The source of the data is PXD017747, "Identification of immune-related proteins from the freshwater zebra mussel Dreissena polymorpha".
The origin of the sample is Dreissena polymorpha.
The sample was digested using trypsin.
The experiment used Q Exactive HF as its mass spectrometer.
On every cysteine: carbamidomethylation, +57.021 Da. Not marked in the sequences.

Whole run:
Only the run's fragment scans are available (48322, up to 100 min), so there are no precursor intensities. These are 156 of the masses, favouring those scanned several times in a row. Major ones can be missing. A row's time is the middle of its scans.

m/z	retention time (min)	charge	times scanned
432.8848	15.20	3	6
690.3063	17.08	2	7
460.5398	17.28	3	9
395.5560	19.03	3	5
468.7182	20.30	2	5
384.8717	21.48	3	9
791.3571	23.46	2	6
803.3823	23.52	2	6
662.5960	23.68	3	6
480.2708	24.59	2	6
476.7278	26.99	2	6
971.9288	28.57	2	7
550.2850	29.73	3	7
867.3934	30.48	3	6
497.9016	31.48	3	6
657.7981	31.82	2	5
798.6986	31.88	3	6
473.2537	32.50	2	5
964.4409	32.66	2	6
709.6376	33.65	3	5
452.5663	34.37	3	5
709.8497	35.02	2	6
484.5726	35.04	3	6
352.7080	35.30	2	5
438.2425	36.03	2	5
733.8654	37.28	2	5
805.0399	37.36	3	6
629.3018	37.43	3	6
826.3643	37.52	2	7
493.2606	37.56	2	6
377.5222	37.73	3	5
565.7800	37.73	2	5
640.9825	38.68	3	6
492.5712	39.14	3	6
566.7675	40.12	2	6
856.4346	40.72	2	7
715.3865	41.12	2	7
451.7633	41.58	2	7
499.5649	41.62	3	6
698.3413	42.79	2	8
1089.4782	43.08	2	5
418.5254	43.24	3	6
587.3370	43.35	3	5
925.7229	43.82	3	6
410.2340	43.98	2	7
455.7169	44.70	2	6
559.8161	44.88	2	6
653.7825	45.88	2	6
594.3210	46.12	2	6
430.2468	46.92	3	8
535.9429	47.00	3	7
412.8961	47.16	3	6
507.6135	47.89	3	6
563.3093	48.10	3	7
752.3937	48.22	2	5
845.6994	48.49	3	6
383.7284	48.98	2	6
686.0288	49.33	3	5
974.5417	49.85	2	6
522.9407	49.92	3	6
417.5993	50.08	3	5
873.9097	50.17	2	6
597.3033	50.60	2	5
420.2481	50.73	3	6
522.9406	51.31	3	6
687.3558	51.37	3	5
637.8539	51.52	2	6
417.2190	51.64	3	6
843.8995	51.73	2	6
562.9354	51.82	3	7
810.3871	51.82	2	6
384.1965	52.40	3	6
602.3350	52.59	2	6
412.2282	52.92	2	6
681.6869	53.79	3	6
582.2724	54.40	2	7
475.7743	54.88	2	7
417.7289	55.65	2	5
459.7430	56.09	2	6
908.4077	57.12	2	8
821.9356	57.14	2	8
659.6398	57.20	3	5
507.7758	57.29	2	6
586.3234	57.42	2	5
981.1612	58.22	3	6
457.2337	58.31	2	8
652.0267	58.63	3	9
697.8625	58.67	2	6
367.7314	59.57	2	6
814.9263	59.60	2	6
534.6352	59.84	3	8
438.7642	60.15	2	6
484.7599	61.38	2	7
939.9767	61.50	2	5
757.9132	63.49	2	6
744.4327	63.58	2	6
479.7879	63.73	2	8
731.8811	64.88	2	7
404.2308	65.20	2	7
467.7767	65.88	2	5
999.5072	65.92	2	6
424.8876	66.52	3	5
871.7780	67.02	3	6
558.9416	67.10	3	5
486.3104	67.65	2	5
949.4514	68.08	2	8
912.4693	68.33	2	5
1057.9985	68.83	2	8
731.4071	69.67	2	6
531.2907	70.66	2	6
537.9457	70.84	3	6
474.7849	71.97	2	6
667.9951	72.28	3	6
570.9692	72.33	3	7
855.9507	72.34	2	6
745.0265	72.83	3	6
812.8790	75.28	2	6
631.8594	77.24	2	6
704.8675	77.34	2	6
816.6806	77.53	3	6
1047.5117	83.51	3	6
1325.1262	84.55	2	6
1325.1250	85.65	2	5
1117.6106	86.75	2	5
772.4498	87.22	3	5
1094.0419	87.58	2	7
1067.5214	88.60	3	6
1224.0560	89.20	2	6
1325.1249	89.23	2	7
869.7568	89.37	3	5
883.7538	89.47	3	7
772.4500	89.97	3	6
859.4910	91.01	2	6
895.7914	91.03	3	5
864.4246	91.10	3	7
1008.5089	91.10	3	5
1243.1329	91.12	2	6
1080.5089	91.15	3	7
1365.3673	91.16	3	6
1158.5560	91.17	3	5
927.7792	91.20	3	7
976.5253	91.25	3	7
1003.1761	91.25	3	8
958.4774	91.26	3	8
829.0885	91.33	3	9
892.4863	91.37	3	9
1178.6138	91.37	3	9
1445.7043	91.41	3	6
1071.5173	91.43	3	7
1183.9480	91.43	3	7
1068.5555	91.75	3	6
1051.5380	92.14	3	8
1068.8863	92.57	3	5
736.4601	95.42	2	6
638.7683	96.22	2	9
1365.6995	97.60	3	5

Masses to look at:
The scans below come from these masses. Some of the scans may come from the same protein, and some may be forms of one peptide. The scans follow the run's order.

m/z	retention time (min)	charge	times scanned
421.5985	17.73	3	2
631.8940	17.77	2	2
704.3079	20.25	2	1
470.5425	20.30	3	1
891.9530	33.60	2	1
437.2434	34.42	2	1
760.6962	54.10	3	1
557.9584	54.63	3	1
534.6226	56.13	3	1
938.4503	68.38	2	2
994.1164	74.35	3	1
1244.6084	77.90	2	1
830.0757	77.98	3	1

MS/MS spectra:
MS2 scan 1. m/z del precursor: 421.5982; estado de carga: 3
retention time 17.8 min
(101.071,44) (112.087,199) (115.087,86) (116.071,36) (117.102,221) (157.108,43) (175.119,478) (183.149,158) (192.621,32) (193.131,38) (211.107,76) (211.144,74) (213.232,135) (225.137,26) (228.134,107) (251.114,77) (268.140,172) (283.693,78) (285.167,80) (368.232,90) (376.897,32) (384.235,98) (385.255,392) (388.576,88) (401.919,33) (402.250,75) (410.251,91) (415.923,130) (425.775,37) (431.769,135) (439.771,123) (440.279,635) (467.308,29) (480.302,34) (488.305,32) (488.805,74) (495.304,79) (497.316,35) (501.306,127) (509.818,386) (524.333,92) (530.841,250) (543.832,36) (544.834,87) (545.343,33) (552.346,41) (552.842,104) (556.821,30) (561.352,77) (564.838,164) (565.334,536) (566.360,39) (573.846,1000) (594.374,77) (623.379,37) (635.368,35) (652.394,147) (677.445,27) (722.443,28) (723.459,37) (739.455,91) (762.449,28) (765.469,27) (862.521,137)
Peptide candidates: {"VQRPIQRPIR": 0.99}
From: Uncharacterized protein (DPMN_131114, A0A9D4H414)
What each peak is:
(101.071,44) [immonium Q] (112.087,199) [immonium R-NH3] (115.087,86) [?] (116.071,36) [?] (117.102,221) [?] (157.108,43) [y1-H2O] (175.119,478) [y1] (183.149,158) [int. PI-CO] (192.621,32) [b3++] (193.131,38) [y3++] (211.107,76) [b2-NH3] (211.144,74) [int. PI] (213.232,135) [?] (225.137,26) [?] (228.134,107) [b2] (251.114,77) [?] (268.140,172) [?] (283.693,78) [?] (285.167,80) [int. QR] (368.232,90) [y3-NH3] (376.897,32) [?] (384.235,98) [b3] (385.255,392) [y3] (388.576,88) [y9+++] (401.919,33) [?] (402.250,75) [?] (410.251,91) [?] (415.923,130) [precursor-NH3+++] (425.775,37) [?] (431.769,135) [y7-NH3++] (439.771,123) [b7++] (440.279,635) [y7++] (467.308,29) [?] (480.302,34) [?] (488.305,32) [?] (488.805,74) [?] (495.304,79) [int. QRPI] (497.316,35) [?] (501.306,127) [?] (509.818,386) [y8-NH3++] (524.333,92) [y4-NH3] (530.841,250) [?] (543.832,36) [?] (544.834,87) [b9++] (545.343,33) [?] (552.346,41) [?] (552.842,104) [?] (556.821,30) [?] (561.352,77) [?] (564.838,164) [?] (565.334,536) [?] (566.360,39) [?] (573.846,1000) [y9-NH3++] (594.374,77) [b5] (623.379,37) [?] (635.368,35) [?] (652.394,147) [y5-NH3] (677.445,27) [?] (722.443,28) [?] (723.459,37) [?] (739.455,91) [?] (762.449,28) [?] (765.469,27) [y6-NH3] (862.521,137) [y7-NH3]

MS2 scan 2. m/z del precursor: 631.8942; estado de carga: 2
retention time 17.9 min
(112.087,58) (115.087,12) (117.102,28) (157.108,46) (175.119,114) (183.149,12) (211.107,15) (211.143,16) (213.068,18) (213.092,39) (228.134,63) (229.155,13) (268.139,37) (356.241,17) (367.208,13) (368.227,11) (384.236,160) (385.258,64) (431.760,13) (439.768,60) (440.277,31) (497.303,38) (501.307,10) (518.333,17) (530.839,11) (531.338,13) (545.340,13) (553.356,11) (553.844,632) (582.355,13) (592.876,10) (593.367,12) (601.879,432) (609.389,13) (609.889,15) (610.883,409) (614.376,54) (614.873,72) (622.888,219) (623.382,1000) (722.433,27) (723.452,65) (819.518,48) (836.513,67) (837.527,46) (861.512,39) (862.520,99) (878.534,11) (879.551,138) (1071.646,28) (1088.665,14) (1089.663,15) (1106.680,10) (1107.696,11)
Same neutral mass as scan 1, at another charge and at about the same time. Recurring here: that scan's b2, b3, b7++, y1, y3 and y7++.
Peptide candidates: {"VQRPIQRPIR": 0.99}
From: Uncharacterized protein (DPMN_131114, A0A9D4H414)
What each peak is:
(112.087,58) [immonium R-NH3] (115.087,12) [?] (117.102,28) [?] (157.108,46) [y1-H2O] (175.119,114) [y1] (183.149,12) [int. PI-CO] (211.107,15) [b2-NH3] (211.143,16) [int. PI] (213.068,18) [?] (213.092,39) [?] (228.134,63) [b2] (229.155,13) [?] (268.139,37) [?] (356.241,17) [a3] (367.208,13) [b3-NH3] (368.227,11) [y3-NH3] (384.236,160) [b3] (385.258,64) [y3] (431.760,13) [y7-NH3++] (439.768,60) [b7++] (440.277,31) [y7++] (497.303,38) [?] (501.307,10) [?] (518.333,17) [y8++] (530.839,11) [?] (531.338,13) [?] (545.340,13) [?] (553.356,11) [?] (553.844,632) [?] (582.355,13) [y9++] (592.876,10) [?] (593.367,12) [?] (601.879,432) [?] (609.389,13) [?] (609.889,15) [?] (610.883,409) [?] (614.376,54) [?] (614.873,72) [?] (622.888,219) [precursor-H2O++] (623.382,1000) [precursor-NH3++] (722.433,27) [b6] (723.452,65) [?] (819.518,48) [?] (836.513,67) [?] (837.527,46) [?] (861.512,39) [b7-NH3] (862.520,99) [y7-NH3] (878.534,11) [b7] (879.551,138) [y7] (1071.646,28) [b9-NH3] (1088.665,14) [b9] (1089.663,15) [b9 isotope] (1106.680,10) [?] (1107.696,11) [?]

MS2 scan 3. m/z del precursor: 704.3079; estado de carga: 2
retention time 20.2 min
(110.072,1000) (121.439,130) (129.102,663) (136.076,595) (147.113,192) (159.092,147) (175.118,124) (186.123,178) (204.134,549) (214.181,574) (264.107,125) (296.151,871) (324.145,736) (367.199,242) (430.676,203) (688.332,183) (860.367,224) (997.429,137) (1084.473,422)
Peptide candidates: {"HWSHGDGTYYGK": 0.99}
From: Uncharacterized protein (DPMN_131114, A0A9D4H414)
What each peak is:
(110.072,1000) [immonium H] (121.439,130) [?] (129.102,663) [y1-H2O] (136.076,595) [immonium Y] (147.113,192) [y1] (159.092,147) [immonium W] (175.118,124) [?] (186.123,178) [y2-H2O] (204.134,549) [y2] (214.181,574) [?] (264.107,125) [?] (296.151,871) [a2] (324.145,736) [b2] (367.199,242) [y3] (430.676,203) [b8-H2O++] (688.332,183) [y6] (860.367,224) [y8] (997.429,137) [y9] (1084.473,422) [y10]

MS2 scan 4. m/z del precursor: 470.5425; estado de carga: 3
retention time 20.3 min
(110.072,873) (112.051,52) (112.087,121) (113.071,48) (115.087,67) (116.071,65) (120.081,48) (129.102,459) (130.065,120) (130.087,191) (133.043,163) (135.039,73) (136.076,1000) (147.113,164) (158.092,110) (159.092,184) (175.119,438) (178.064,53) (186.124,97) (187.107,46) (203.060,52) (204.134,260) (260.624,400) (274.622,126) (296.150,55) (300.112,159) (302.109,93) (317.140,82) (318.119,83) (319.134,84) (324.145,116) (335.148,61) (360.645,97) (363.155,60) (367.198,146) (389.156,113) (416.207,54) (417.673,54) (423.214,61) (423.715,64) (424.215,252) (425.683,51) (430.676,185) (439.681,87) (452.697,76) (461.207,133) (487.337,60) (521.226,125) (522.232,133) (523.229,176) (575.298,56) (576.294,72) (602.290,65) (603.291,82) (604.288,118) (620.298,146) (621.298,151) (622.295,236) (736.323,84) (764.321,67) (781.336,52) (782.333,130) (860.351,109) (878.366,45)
Peptide candidates: {"HWSHGDGTYYGK with an M+2 precursor": 0.99}
From: Uncharacterized protein (DPMN_131114, A0A9D4H414)
What each peak is:
(110.072,873) [immonium H] (112.051,52) [?] (112.087,121) [?] (113.071,48) [?] (115.087,67) [?] (116.071,65) [?] (120.081,48) [?] (129.102,459) [y1-H2O] (130.065,120) [?] (130.087,191) [y1-NH3] (133.043,163) [?] (135.039,73) [?] (136.076,1000) [immonium Y] (147.113,164) [y1] (158.092,110) [?] (159.092,184) [immonium W] (175.119,438) [?] (178.064,53) [?] (186.124,97) [y2-H2O] (187.107,46) [y2-NH3] (203.060,52) [?] (204.134,260) [y2] (260.624,400) [?] (274.622,126) [b4++] (296.150,55) [a2] (300.112,159) [?] (302.109,93) [?] (317.140,82) [?] (318.119,83) [?] (319.134,84) [?] (324.145,116) [b2] (335.148,61) [?] (360.645,97) [b6++] (363.155,60) [?] (367.198,146) [y3] (389.156,113) [b7++] (416.207,54) [?] (417.673,54) [?] (423.214,61) [?] (423.715,64) [?] (424.215,252) [?] (425.683,51) [?] (430.676,185) [b8-H2O++] (439.681,87) [b8++] (452.697,76) [?] (461.207,133) [?] (487.337,60) [?] (521.226,125) [?] (522.232,133) [?] (523.229,176) [?] (575.298,56) [?] (576.294,72) [?] (602.290,65) [?] (603.291,82) [?] (604.288,118) [?] (620.298,146) [?] (621.298,151) [?] (622.295,236) [?] (736.323,84) [?] (764.321,67) [?] (781.336,52) [?] (782.333,130) [?] (860.351,109) [b8-H2O] (878.366,45) [?]

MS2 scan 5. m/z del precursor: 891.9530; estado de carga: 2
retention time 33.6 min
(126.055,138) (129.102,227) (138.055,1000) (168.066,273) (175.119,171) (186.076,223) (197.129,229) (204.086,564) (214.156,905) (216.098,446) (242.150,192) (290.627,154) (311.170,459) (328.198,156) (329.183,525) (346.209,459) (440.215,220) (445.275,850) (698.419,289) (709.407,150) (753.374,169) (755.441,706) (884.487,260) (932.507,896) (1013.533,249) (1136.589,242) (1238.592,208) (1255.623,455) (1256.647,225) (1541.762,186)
Peptide candidates: {"QISQANQEEGPGVVQAK": 0.99}
From: ATPase V1 complex subunit H C-terminal domain-containing protein (DPMN_183171, A0A9D4I3D5)
What each peak is:
(126.055,138) [?] (129.102,227) [y1-H2O] (138.055,1000) [?] (168.066,273) [?] (175.119,171) [?] (186.076,223) [?] (197.129,229) [?] (204.086,564) [?] (214.156,905) [a2] (216.098,446) [int. SQ] (242.150,192) [b2] (290.627,154) [?] (311.170,459) [b3-H2O] (328.198,156) [y3-H2O] (329.183,525) [b3] (346.209,459) [y3] (440.215,220) [b4-NH3] (445.275,850) [y4] (698.419,289) [y7] (709.407,150) [?] (753.374,169) [?] (755.441,706) [y8] (884.487,260) [y9] (932.507,896) [?] (1013.533,249) [y10] (1136.589,242) [?] (1238.592,208) [y12-NH3] (1255.623,455) [y12] (1256.647,225) [?] (1541.762,186) [y15]

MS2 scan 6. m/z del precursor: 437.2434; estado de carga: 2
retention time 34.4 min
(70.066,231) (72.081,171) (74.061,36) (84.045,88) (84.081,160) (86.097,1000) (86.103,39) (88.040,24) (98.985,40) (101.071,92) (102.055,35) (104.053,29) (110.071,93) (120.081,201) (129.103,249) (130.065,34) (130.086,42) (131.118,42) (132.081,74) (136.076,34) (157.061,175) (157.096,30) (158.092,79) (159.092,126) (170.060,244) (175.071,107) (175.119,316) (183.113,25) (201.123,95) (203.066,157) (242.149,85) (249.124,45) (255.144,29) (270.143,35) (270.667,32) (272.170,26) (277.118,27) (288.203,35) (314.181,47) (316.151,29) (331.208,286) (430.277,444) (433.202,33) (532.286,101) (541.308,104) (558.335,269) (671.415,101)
Peptide candidates: {"SDLQVGVR": 0.99}
From: Formimidoyltransferase-cyclodeaminase (DPMN_065497, A0A9D3YTN5)
What each peak is:
(70.066,231) [?] (72.081,171) [immonium V] (74.061,36) [?] (84.045,88) [immonium Q-NH3] (84.081,160) [?] (86.097,1000) [immonium L/I] (86.103,39) [?] (88.040,24) [immonium D] (98.985,40) [?] (101.071,92) [immonium Q] (102.055,35) [?] (104.053,29) [?] (110.071,93) [?] (120.081,201) [?] (129.103,249) [int. VG-CO] (130.065,34) [?] (130.086,42) [?] (131.118,42) [?] (132.081,74) [?] (136.076,34) [?] (157.061,175) [?] (157.096,30) [int. VG] (158.092,79) [y1-NH3] (159.092,126) [?] (170.060,244) [?] (175.071,107) [a2] (175.119,316) [y1] (183.113,25) [?] (201.123,95) [?] (203.066,157) [b2] (242.149,85) [int. LQ] (249.124,45) [?] (255.144,29) [?] (270.143,35) [?] (270.667,32) [?] (272.170,26) [?] (277.118,27) [?] (288.203,35) [?] (314.181,47) [y3-NH3] (316.151,29) [b3] (331.208,286) [y3] (430.277,444) [y4] (433.202,33) [?] (532.286,101) [?] (541.308,104) [y5-NH3] (558.335,269) [y5] (671.415,101) [y6]

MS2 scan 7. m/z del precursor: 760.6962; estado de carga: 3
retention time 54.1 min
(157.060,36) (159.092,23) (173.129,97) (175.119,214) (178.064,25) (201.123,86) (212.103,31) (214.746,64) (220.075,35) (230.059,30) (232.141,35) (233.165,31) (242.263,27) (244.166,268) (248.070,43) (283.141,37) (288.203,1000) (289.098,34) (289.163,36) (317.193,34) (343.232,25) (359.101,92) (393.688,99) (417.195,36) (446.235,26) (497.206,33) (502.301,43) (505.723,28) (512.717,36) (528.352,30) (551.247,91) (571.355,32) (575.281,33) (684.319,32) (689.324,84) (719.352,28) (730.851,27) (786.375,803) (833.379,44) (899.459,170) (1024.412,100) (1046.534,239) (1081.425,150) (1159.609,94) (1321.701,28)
Peptide candidates: {"YGDKSPANCQLFIPNEEAAR": 0.99}
From: ADAMTS cysteine-rich domain-containing protein (DPMN_068019, A0A9D3Z0U4)
What each peak is:
(157.060,36) [?] (159.092,23) [?] (173.129,97) [?] (175.119,214) [y1] (178.064,25) [?] (201.123,86) [?] (212.103,31) [int. PN] (214.746,64) [?] (220.075,35) [?] (230.059,30) [?] (232.141,35) [?] (233.165,31) [?] (242.263,27) [?] (244.166,268) [?] (248.070,43) [?] (283.141,37) [int. PAN] (288.203,1000) [?] (289.098,34) [int. CQ] (289.163,36) [?] (317.193,34) [y3] (343.232,25) [?] (359.101,92) [?] (393.688,99) [y7++] (417.195,36) [b8++] (446.235,26) [y4] (497.206,33) [b9++] (502.301,43) [int. QLFI] (505.723,28) [?] (512.717,36) [?] (528.352,30) [?] (551.247,91) [b5] (571.355,32) [?] (575.281,33) [y5] (684.319,32) [int. PANCQL] (689.324,84) [y6] (719.352,28) [?] (730.851,27) [?] (786.375,803) [y7] (833.379,44) [b8] (899.459,170) [y8] (1024.412,100) [?] (1046.534,239) [y9] (1081.425,150) [?] (1159.609,94) [y10] (1321.701,28) [?]

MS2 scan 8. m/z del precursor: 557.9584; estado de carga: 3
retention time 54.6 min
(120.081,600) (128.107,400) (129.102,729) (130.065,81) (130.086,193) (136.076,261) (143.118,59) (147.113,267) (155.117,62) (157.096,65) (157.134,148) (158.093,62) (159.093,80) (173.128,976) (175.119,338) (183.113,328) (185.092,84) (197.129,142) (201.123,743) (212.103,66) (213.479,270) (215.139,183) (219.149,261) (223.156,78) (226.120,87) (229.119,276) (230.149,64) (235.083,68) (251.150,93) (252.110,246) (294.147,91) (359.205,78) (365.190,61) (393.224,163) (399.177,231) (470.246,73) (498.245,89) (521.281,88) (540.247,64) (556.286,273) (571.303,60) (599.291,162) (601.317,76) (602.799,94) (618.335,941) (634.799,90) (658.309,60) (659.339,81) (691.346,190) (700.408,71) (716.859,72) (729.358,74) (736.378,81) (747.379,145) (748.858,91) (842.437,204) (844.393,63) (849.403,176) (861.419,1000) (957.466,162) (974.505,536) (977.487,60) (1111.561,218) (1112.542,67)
Peptide candidates: {"VTVFNHINEPQFAR": 0.75}
What each peak is:
(120.081,600) [immonium F] (128.107,400) [?] (129.102,729) [?] (130.065,81) [?] (130.086,193) [?] (136.076,261) [?] (143.118,59) [?] (147.113,267) [?] (155.117,62) [?] (157.096,65) [?] (157.134,148) [?] (158.093,62) [y1-NH3] (159.093,80) [?] (173.128,976) [a2] (175.119,338) [y1] (183.113,328) [b2-H2O] (185.092,84) [?] (197.129,142) [?] (201.123,743) [b2] (212.103,66) [?] (213.479,270) [?] (215.139,183) [?] (219.149,261) [?] (223.156,78) [int. HI-CO] (226.120,87) [int. PQ] (229.119,276) [?] (230.149,64) [?] (235.083,68) [?] (251.150,93) [int. HI] (252.110,246) [int. NH] (294.147,91) [?] (359.205,78) [?] (365.190,61) [y6-H2O++] (393.224,163) [y3] (399.177,231) [int. FNH] (470.246,73) [?] (498.245,89) [int. VFNH] (521.281,88) [y4] (540.247,64) [?] (556.286,273) [y9++] (571.303,60) [?] (599.291,162) [?] (601.317,76) [?] (602.799,94) [?] (618.335,941) [y5] (634.799,90) [?] (658.309,60) [?] (659.339,81) [?] (691.346,190) [?] (700.408,71) [?] (716.859,72) [?] (729.358,74) [?] (736.378,81) [y12++] (747.379,145) [y6] (748.858,91) [?] (842.437,204) [?] (844.393,63) [y7-NH3] (849.403,176) [?] (861.419,1000) [y7] (957.466,162) [?] (974.505,536) [y8] (977.487,60) [?] (1111.561,218) [y9] (1112.542,67) [?]

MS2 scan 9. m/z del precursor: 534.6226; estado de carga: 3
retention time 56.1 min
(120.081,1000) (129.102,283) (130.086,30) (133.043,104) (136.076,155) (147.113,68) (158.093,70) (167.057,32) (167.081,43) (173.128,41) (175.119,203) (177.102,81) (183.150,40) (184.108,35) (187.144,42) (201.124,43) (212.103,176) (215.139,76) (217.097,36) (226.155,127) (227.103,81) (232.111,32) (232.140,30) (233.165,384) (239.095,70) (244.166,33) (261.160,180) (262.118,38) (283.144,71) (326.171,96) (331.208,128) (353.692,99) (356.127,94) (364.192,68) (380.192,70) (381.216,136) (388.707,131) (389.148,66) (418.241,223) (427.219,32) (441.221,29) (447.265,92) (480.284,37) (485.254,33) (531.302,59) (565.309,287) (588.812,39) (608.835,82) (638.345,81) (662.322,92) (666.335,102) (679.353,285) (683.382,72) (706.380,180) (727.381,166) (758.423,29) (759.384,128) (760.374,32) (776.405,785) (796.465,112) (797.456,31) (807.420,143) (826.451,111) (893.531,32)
Peptide candidates: {"PKIVECVPNFSVGR": 0.99}
From: Formimidoyltransferase-cyclodeaminase (DPMN_065497, A0A9D3YTN5)
What each peak is:
(120.081,1000) [immonium F] (129.102,283) [?] (130.086,30) [?] (133.043,104) [immonium C(cam)] (136.076,155) [?] (147.113,68) [?] (158.093,70) [y1-NH3] (167.057,32) [?] (167.081,43) [?] (173.128,41) [?] (175.119,203) [y1] (177.102,81) [?] (183.150,40) [?] (184.108,35) [int. PN-CO] (187.144,42) [?] (201.124,43) [?] (212.103,176) [int. PN] (215.139,76) [?] (217.097,36) [?] (226.155,127) [b2] (227.103,81) [?] (232.111,32) [?] (232.140,30) [y2] (233.165,384) [?] (239.095,70) [?] (244.166,33) [?] (261.160,180) [?] (262.118,38) [int. NF] (283.144,71) [?] (326.171,96) [?] (331.208,128) [y3] (353.692,99) [?] (356.127,94) [?] (364.192,68) [b6++] (380.192,70) [y7-NH3++] (381.216,136) [?] (388.707,131) [y7++] (389.148,66) [int. VEC] (418.241,223) [y4] (427.219,32) [?] (441.221,29) [?] (447.265,92) [?] (480.284,37) [?] (485.254,33) [?] (531.302,59) [?] (565.309,287) [y5] (588.812,39) [?] (608.835,82) [?] (638.345,81) [?] (662.322,92) [y6-NH3] (666.335,102) [?] (679.353,285) [y6] (683.382,72) [?] (706.380,180) [?] (727.381,166) [b6] (758.423,29) [?] (759.384,128) [y7-NH3] (760.374,32) [?] (776.405,785) [y7] (796.465,112) [?] (797.456,31) [?] (807.420,143) [?] (826.451,111) [b7] (893.531,32) [?]
Likely also present: FLTPEVYAK (2+, m/z 534.29): 147.11 y1; 261.16 b2; 381.22 y3; 480.28 y4; 706.38 y6; 807.42 y7

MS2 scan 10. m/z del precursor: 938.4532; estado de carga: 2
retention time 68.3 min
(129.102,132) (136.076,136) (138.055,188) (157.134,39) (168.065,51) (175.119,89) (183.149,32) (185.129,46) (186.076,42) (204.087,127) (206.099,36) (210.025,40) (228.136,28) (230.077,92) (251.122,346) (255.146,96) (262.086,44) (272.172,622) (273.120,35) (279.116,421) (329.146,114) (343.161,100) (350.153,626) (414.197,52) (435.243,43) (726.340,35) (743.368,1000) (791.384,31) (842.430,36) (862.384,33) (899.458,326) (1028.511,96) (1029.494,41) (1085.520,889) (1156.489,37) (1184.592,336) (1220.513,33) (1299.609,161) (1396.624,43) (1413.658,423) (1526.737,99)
Peptide candidates: unassigned

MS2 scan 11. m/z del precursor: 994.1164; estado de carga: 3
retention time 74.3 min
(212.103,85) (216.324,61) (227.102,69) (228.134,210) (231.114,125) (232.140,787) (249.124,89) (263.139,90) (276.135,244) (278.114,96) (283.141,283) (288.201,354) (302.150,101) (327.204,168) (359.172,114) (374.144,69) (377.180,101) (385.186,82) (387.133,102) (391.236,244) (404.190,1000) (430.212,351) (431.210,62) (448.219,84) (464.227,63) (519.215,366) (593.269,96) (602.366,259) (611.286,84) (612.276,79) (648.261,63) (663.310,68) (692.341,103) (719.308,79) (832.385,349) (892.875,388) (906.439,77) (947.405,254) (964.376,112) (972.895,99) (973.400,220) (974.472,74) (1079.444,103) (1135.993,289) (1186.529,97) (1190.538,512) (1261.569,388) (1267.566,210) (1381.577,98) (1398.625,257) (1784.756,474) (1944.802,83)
Peptide candidates: {"GAFTAYVINVCPECHAGSVDLAEN[+0.9840]GDGR": 0.99}
From: Uncharacterized protein (DPMN_131114, A0A9D4H414)
What each peak is:
(212.103,85) [?] (216.324,61) [?] (227.102,69) [int. PE] (228.134,210) [int. IN] (231.114,125) [int. FT-H2O] (232.140,787) [y2] (249.124,89) [int. FT] (263.139,90) [int. YV] (276.135,244) [b3] (278.114,96) [?] (283.141,283) [?] (288.201,354) [?] (302.150,101) [?] (327.204,168) [int. VIN] (359.172,114) [b4-H2O] (374.144,69) [?] (377.180,101) [b4] (385.186,82) [?] (387.133,102) [int. CPE] (391.236,244) [?] (404.190,1000) [y4] (430.212,351) [b5-H2O] (431.210,62) [?] (448.219,84) [b5] (464.227,63) [?] (519.215,366) [y5] (593.269,96) [b6-H2O] (602.366,259) [?] (611.286,84) [b6] (612.276,79) [?] (648.261,63) [y6] (663.310,68) [?] (692.341,103) [b7-H2O] (719.308,79) [y7] (832.385,349) [y8] (892.875,388) [y17++] (906.439,77) [?] (947.405,254) [y9] (964.376,112) [y18-NH3++] (972.895,99) [y18++] (973.400,220) [y18++ isotope] (974.472,74) [?] (1079.444,103) [y20++] (1135.993,289) [y21++] (1186.529,97) [?] (1190.538,512) [y12] (1261.569,388) [y13] (1267.566,210) [?] (1381.577,98) [y14-NH3] (1398.625,257) [y14] (1784.756,474) [y17] (1944.802,83) [y18]

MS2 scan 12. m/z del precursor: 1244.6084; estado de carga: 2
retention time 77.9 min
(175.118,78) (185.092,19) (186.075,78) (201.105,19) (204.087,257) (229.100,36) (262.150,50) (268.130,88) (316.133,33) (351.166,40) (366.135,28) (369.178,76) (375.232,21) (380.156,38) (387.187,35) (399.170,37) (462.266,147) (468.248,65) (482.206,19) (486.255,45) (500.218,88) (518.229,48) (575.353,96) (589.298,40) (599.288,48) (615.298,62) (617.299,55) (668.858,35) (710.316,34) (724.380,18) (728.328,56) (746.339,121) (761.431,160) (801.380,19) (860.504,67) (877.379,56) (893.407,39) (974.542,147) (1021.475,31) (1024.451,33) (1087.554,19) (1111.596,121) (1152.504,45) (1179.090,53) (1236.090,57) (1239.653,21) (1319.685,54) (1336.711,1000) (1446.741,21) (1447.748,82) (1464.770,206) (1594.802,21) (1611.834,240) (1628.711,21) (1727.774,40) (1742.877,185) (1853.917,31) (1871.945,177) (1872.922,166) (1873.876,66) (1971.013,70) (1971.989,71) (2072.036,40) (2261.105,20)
Peptide candidates: {"MPSTTVEMFQPQHNVWLSLSR": 0.99}
From: Uncharacterized protein (DPMN_131114, A0A9D4H414)
What each peak is:
(175.118,78) [y1] (185.092,19) [int. PS] (186.075,78) [?] (201.105,19) [a2] (204.087,257) [?] (229.100,36) [b2] (262.150,50) [y2] (268.130,88) [?] (316.133,33) [b3] (351.166,40) [?] (366.135,28) [?] (369.178,76) [?] (375.232,21) [y3] (380.156,38) [?] (387.187,35) [int. PSTT] (399.170,37) [b4-H2O] (462.266,147) [y4] (468.248,65) [?] (482.206,19) [?] (486.255,45) [int. PSTTV] (500.218,88) [b5-H2O] (518.229,48) [b5] (575.353,96) [y5] (589.298,40) [a6] (599.288,48) [b6-H2O] (615.298,62) [int. PSTTVE] (617.299,55) [b6] (668.858,35) [y11++] (710.316,34) [?] (724.380,18) [y12-NH3++] (728.328,56) [b7-H2O] (746.339,121) [b7] (761.431,160) [y6] (801.380,19) [?] (860.504,67) [y7] (877.379,56) [b8] (893.407,39) [?] (974.542,147) [y8] (1021.475,31) [?] (1024.451,33) [b9] (1087.554,19) [?] (1111.596,121) [y9] (1152.504,45) [b10] (1179.090,53) [y20++] (1236.090,57) [precursor-NH3++] (1239.653,21) [y10] (1319.685,54) [y11-NH3] (1336.711,1000) [y11] (1446.741,21) [y12-H2O] (1447.748,82) [y12-NH3] (1464.770,206) [y12] (1594.802,21) [y13-NH3] (1611.834,240) [y13] (1628.711,21) [b14] (1727.774,40) [b15] (1742.877,185) [y14] (1853.917,31) [y15-H2O] (1871.945,177) [y15] (1872.922,166) [?] (1873.876,66) [?] (1971.013,70) [y16] (1971.989,71) [?] (2072.036,40) [y17] (2261.105,20) [?]

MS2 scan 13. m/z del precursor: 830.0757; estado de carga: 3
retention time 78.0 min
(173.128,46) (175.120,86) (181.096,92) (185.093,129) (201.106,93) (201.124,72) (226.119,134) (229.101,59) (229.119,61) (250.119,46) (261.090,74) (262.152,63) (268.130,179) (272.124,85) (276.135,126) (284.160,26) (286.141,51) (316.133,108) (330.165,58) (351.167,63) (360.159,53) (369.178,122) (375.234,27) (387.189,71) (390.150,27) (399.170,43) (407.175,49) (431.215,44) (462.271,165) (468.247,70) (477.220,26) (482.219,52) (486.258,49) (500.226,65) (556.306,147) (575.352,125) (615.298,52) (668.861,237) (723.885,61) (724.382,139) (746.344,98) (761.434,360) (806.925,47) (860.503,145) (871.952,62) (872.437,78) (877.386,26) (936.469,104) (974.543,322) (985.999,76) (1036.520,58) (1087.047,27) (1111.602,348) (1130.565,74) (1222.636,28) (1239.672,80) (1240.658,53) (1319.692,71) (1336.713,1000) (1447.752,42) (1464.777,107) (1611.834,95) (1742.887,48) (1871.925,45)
The same neutral mass as scan 12, at another charge and at about the same time. The peaks in common include scan 12's y9, y10, y11, y11++, y12, y13, y14 and y15.
Peptide candidates: {"MPSTTVEMFQPQHNVWLSLSR": 0.99}
From: Uncharacterized protein (DPMN_131114, A0A9D4H414)
What each peak is:
(173.128,46) [int. TV-CO] (175.120,86) [y1] (181.096,92) [?] (185.093,129) [int. PS] (201.106,93) [a2] (201.124,72) [int. TV] (226.119,134) [int. QP] (229.101,59) [b2] (229.119,61) [int. VE] (250.119,46) [?] (261.090,74) [int. EM] (262.152,63) [y2] (268.130,179) [int. PST-H2O] (272.124,85) [?] (276.135,126) [int. FQ] (284.160,26) [?] (286.141,51) [int. PST] (316.133,108) [b3] (330.165,58) [int. TVE] (351.167,63) [?] (360.159,53) [int. VEM] (369.178,122) [?] (375.234,27) [y3] (387.189,71) [int. PSTT] (390.150,27) [?] (399.170,43) [b4-H2O] (407.175,49) [int. MFQ] (431.215,44) [int. TTVE] (462.271,165) [y4] (468.247,70) [?] (477.220,26) [int. PQHN] (482.219,52) [?] (486.258,49) [int. PSTTV] (500.226,65) [b5-H2O] (556.306,147) [y9++] (575.352,125) [y5] (615.298,52) [int. PSTTVE] (668.861,237) [y11++] (723.885,61) [y12-H2O++] (724.382,139) [y12-NH3++] (746.344,98) [b7] (761.434,360) [y6] (806.925,47) [?] (860.503,145) [y7] (871.952,62) [y14++] (872.437,78) [?] (877.386,26) [b8] (936.469,104) [y15++] (974.543,322) [y8] (985.999,76) [y16++] (1036.520,58) [y17++] (1087.047,27) [y18++] (1111.602,348) [y9] (1130.565,74) [y19++] (1222.636,28) [y10-NH3] (1239.672,80) [y10] (1240.658,53) [?] (1319.692,71) [y11-NH3] (1336.713,1000) [y11] (1447.752,42) [y12-NH3] (1464.777,107) [y12] (1611.834,95) [y13] (1742.887,48) [y14] (1871.925,45) [y15]

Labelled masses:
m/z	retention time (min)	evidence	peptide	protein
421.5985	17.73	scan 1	VQRPIQRPIR	Uncharacterized protein (A0A9D4H414)
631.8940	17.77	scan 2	VQRPIQRPIR	Uncharacterized protein (A0A9D4H414)
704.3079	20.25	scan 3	HWSHGDGTYYGK	Uncharacterized protein (A0A9D4H414)
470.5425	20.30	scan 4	HWSHGDGTYYGK with an M+2 precursor	Uncharacterized protein (A0A9D4H414)
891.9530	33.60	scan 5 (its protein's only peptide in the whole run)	QISQANQEEGPGVVQAK	ATPase V1 complex subunit H C-terminal domain-containing protein (A0A9D4I3D5) (rests on one peptide)
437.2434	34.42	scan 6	SDLQVGVR	Formimidoyltransferase-cyclodeaminase (A0A9D3YTN5)
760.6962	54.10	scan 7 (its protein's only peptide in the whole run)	YGDKSPANCQLFIPNEEAAR	ADAMTS cysteine-rich domain-containing protein (A0A9D3Z0U4) (rests on one peptide)
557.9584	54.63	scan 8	VTVFNHINEPQFAR (uncertain)	-
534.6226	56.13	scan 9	PKIVECVPNFSVGR	Formimidoyltransferase-cyclodeaminase (A0A9D3YTN5)
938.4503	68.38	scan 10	unknown	-
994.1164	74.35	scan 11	GAFTAYVINVCPECHAGSVDLAEN[+0.9840]GDGR	Uncharacterized protein (A0A9D4H414)
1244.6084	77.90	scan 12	MPSTTVEMFQPQHNVWLSLSR	Uncharacterized protein (A0A9D4H414)
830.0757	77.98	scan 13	MPSTTVEMFQPQHNVWLSLSR	Uncharacterized protein (A0A9D4H414)

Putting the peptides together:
- Scans 1, 2, 3, 4, 11, 12 and 13: 4 peptides of Uncharacterized protein (DPMN_131114, A0A9D4H414). These scans cover residues 30-41, 99-126, 164-184 and 198-207 of its 248 residues.
- Scans 6 and 9: 2 peptides of Formimidoyltransferase-cyclodeaminase (DPMN_065497, A0A9D3YTN5). These scans cover residues 2-15 and 477-484 of its 540 residues.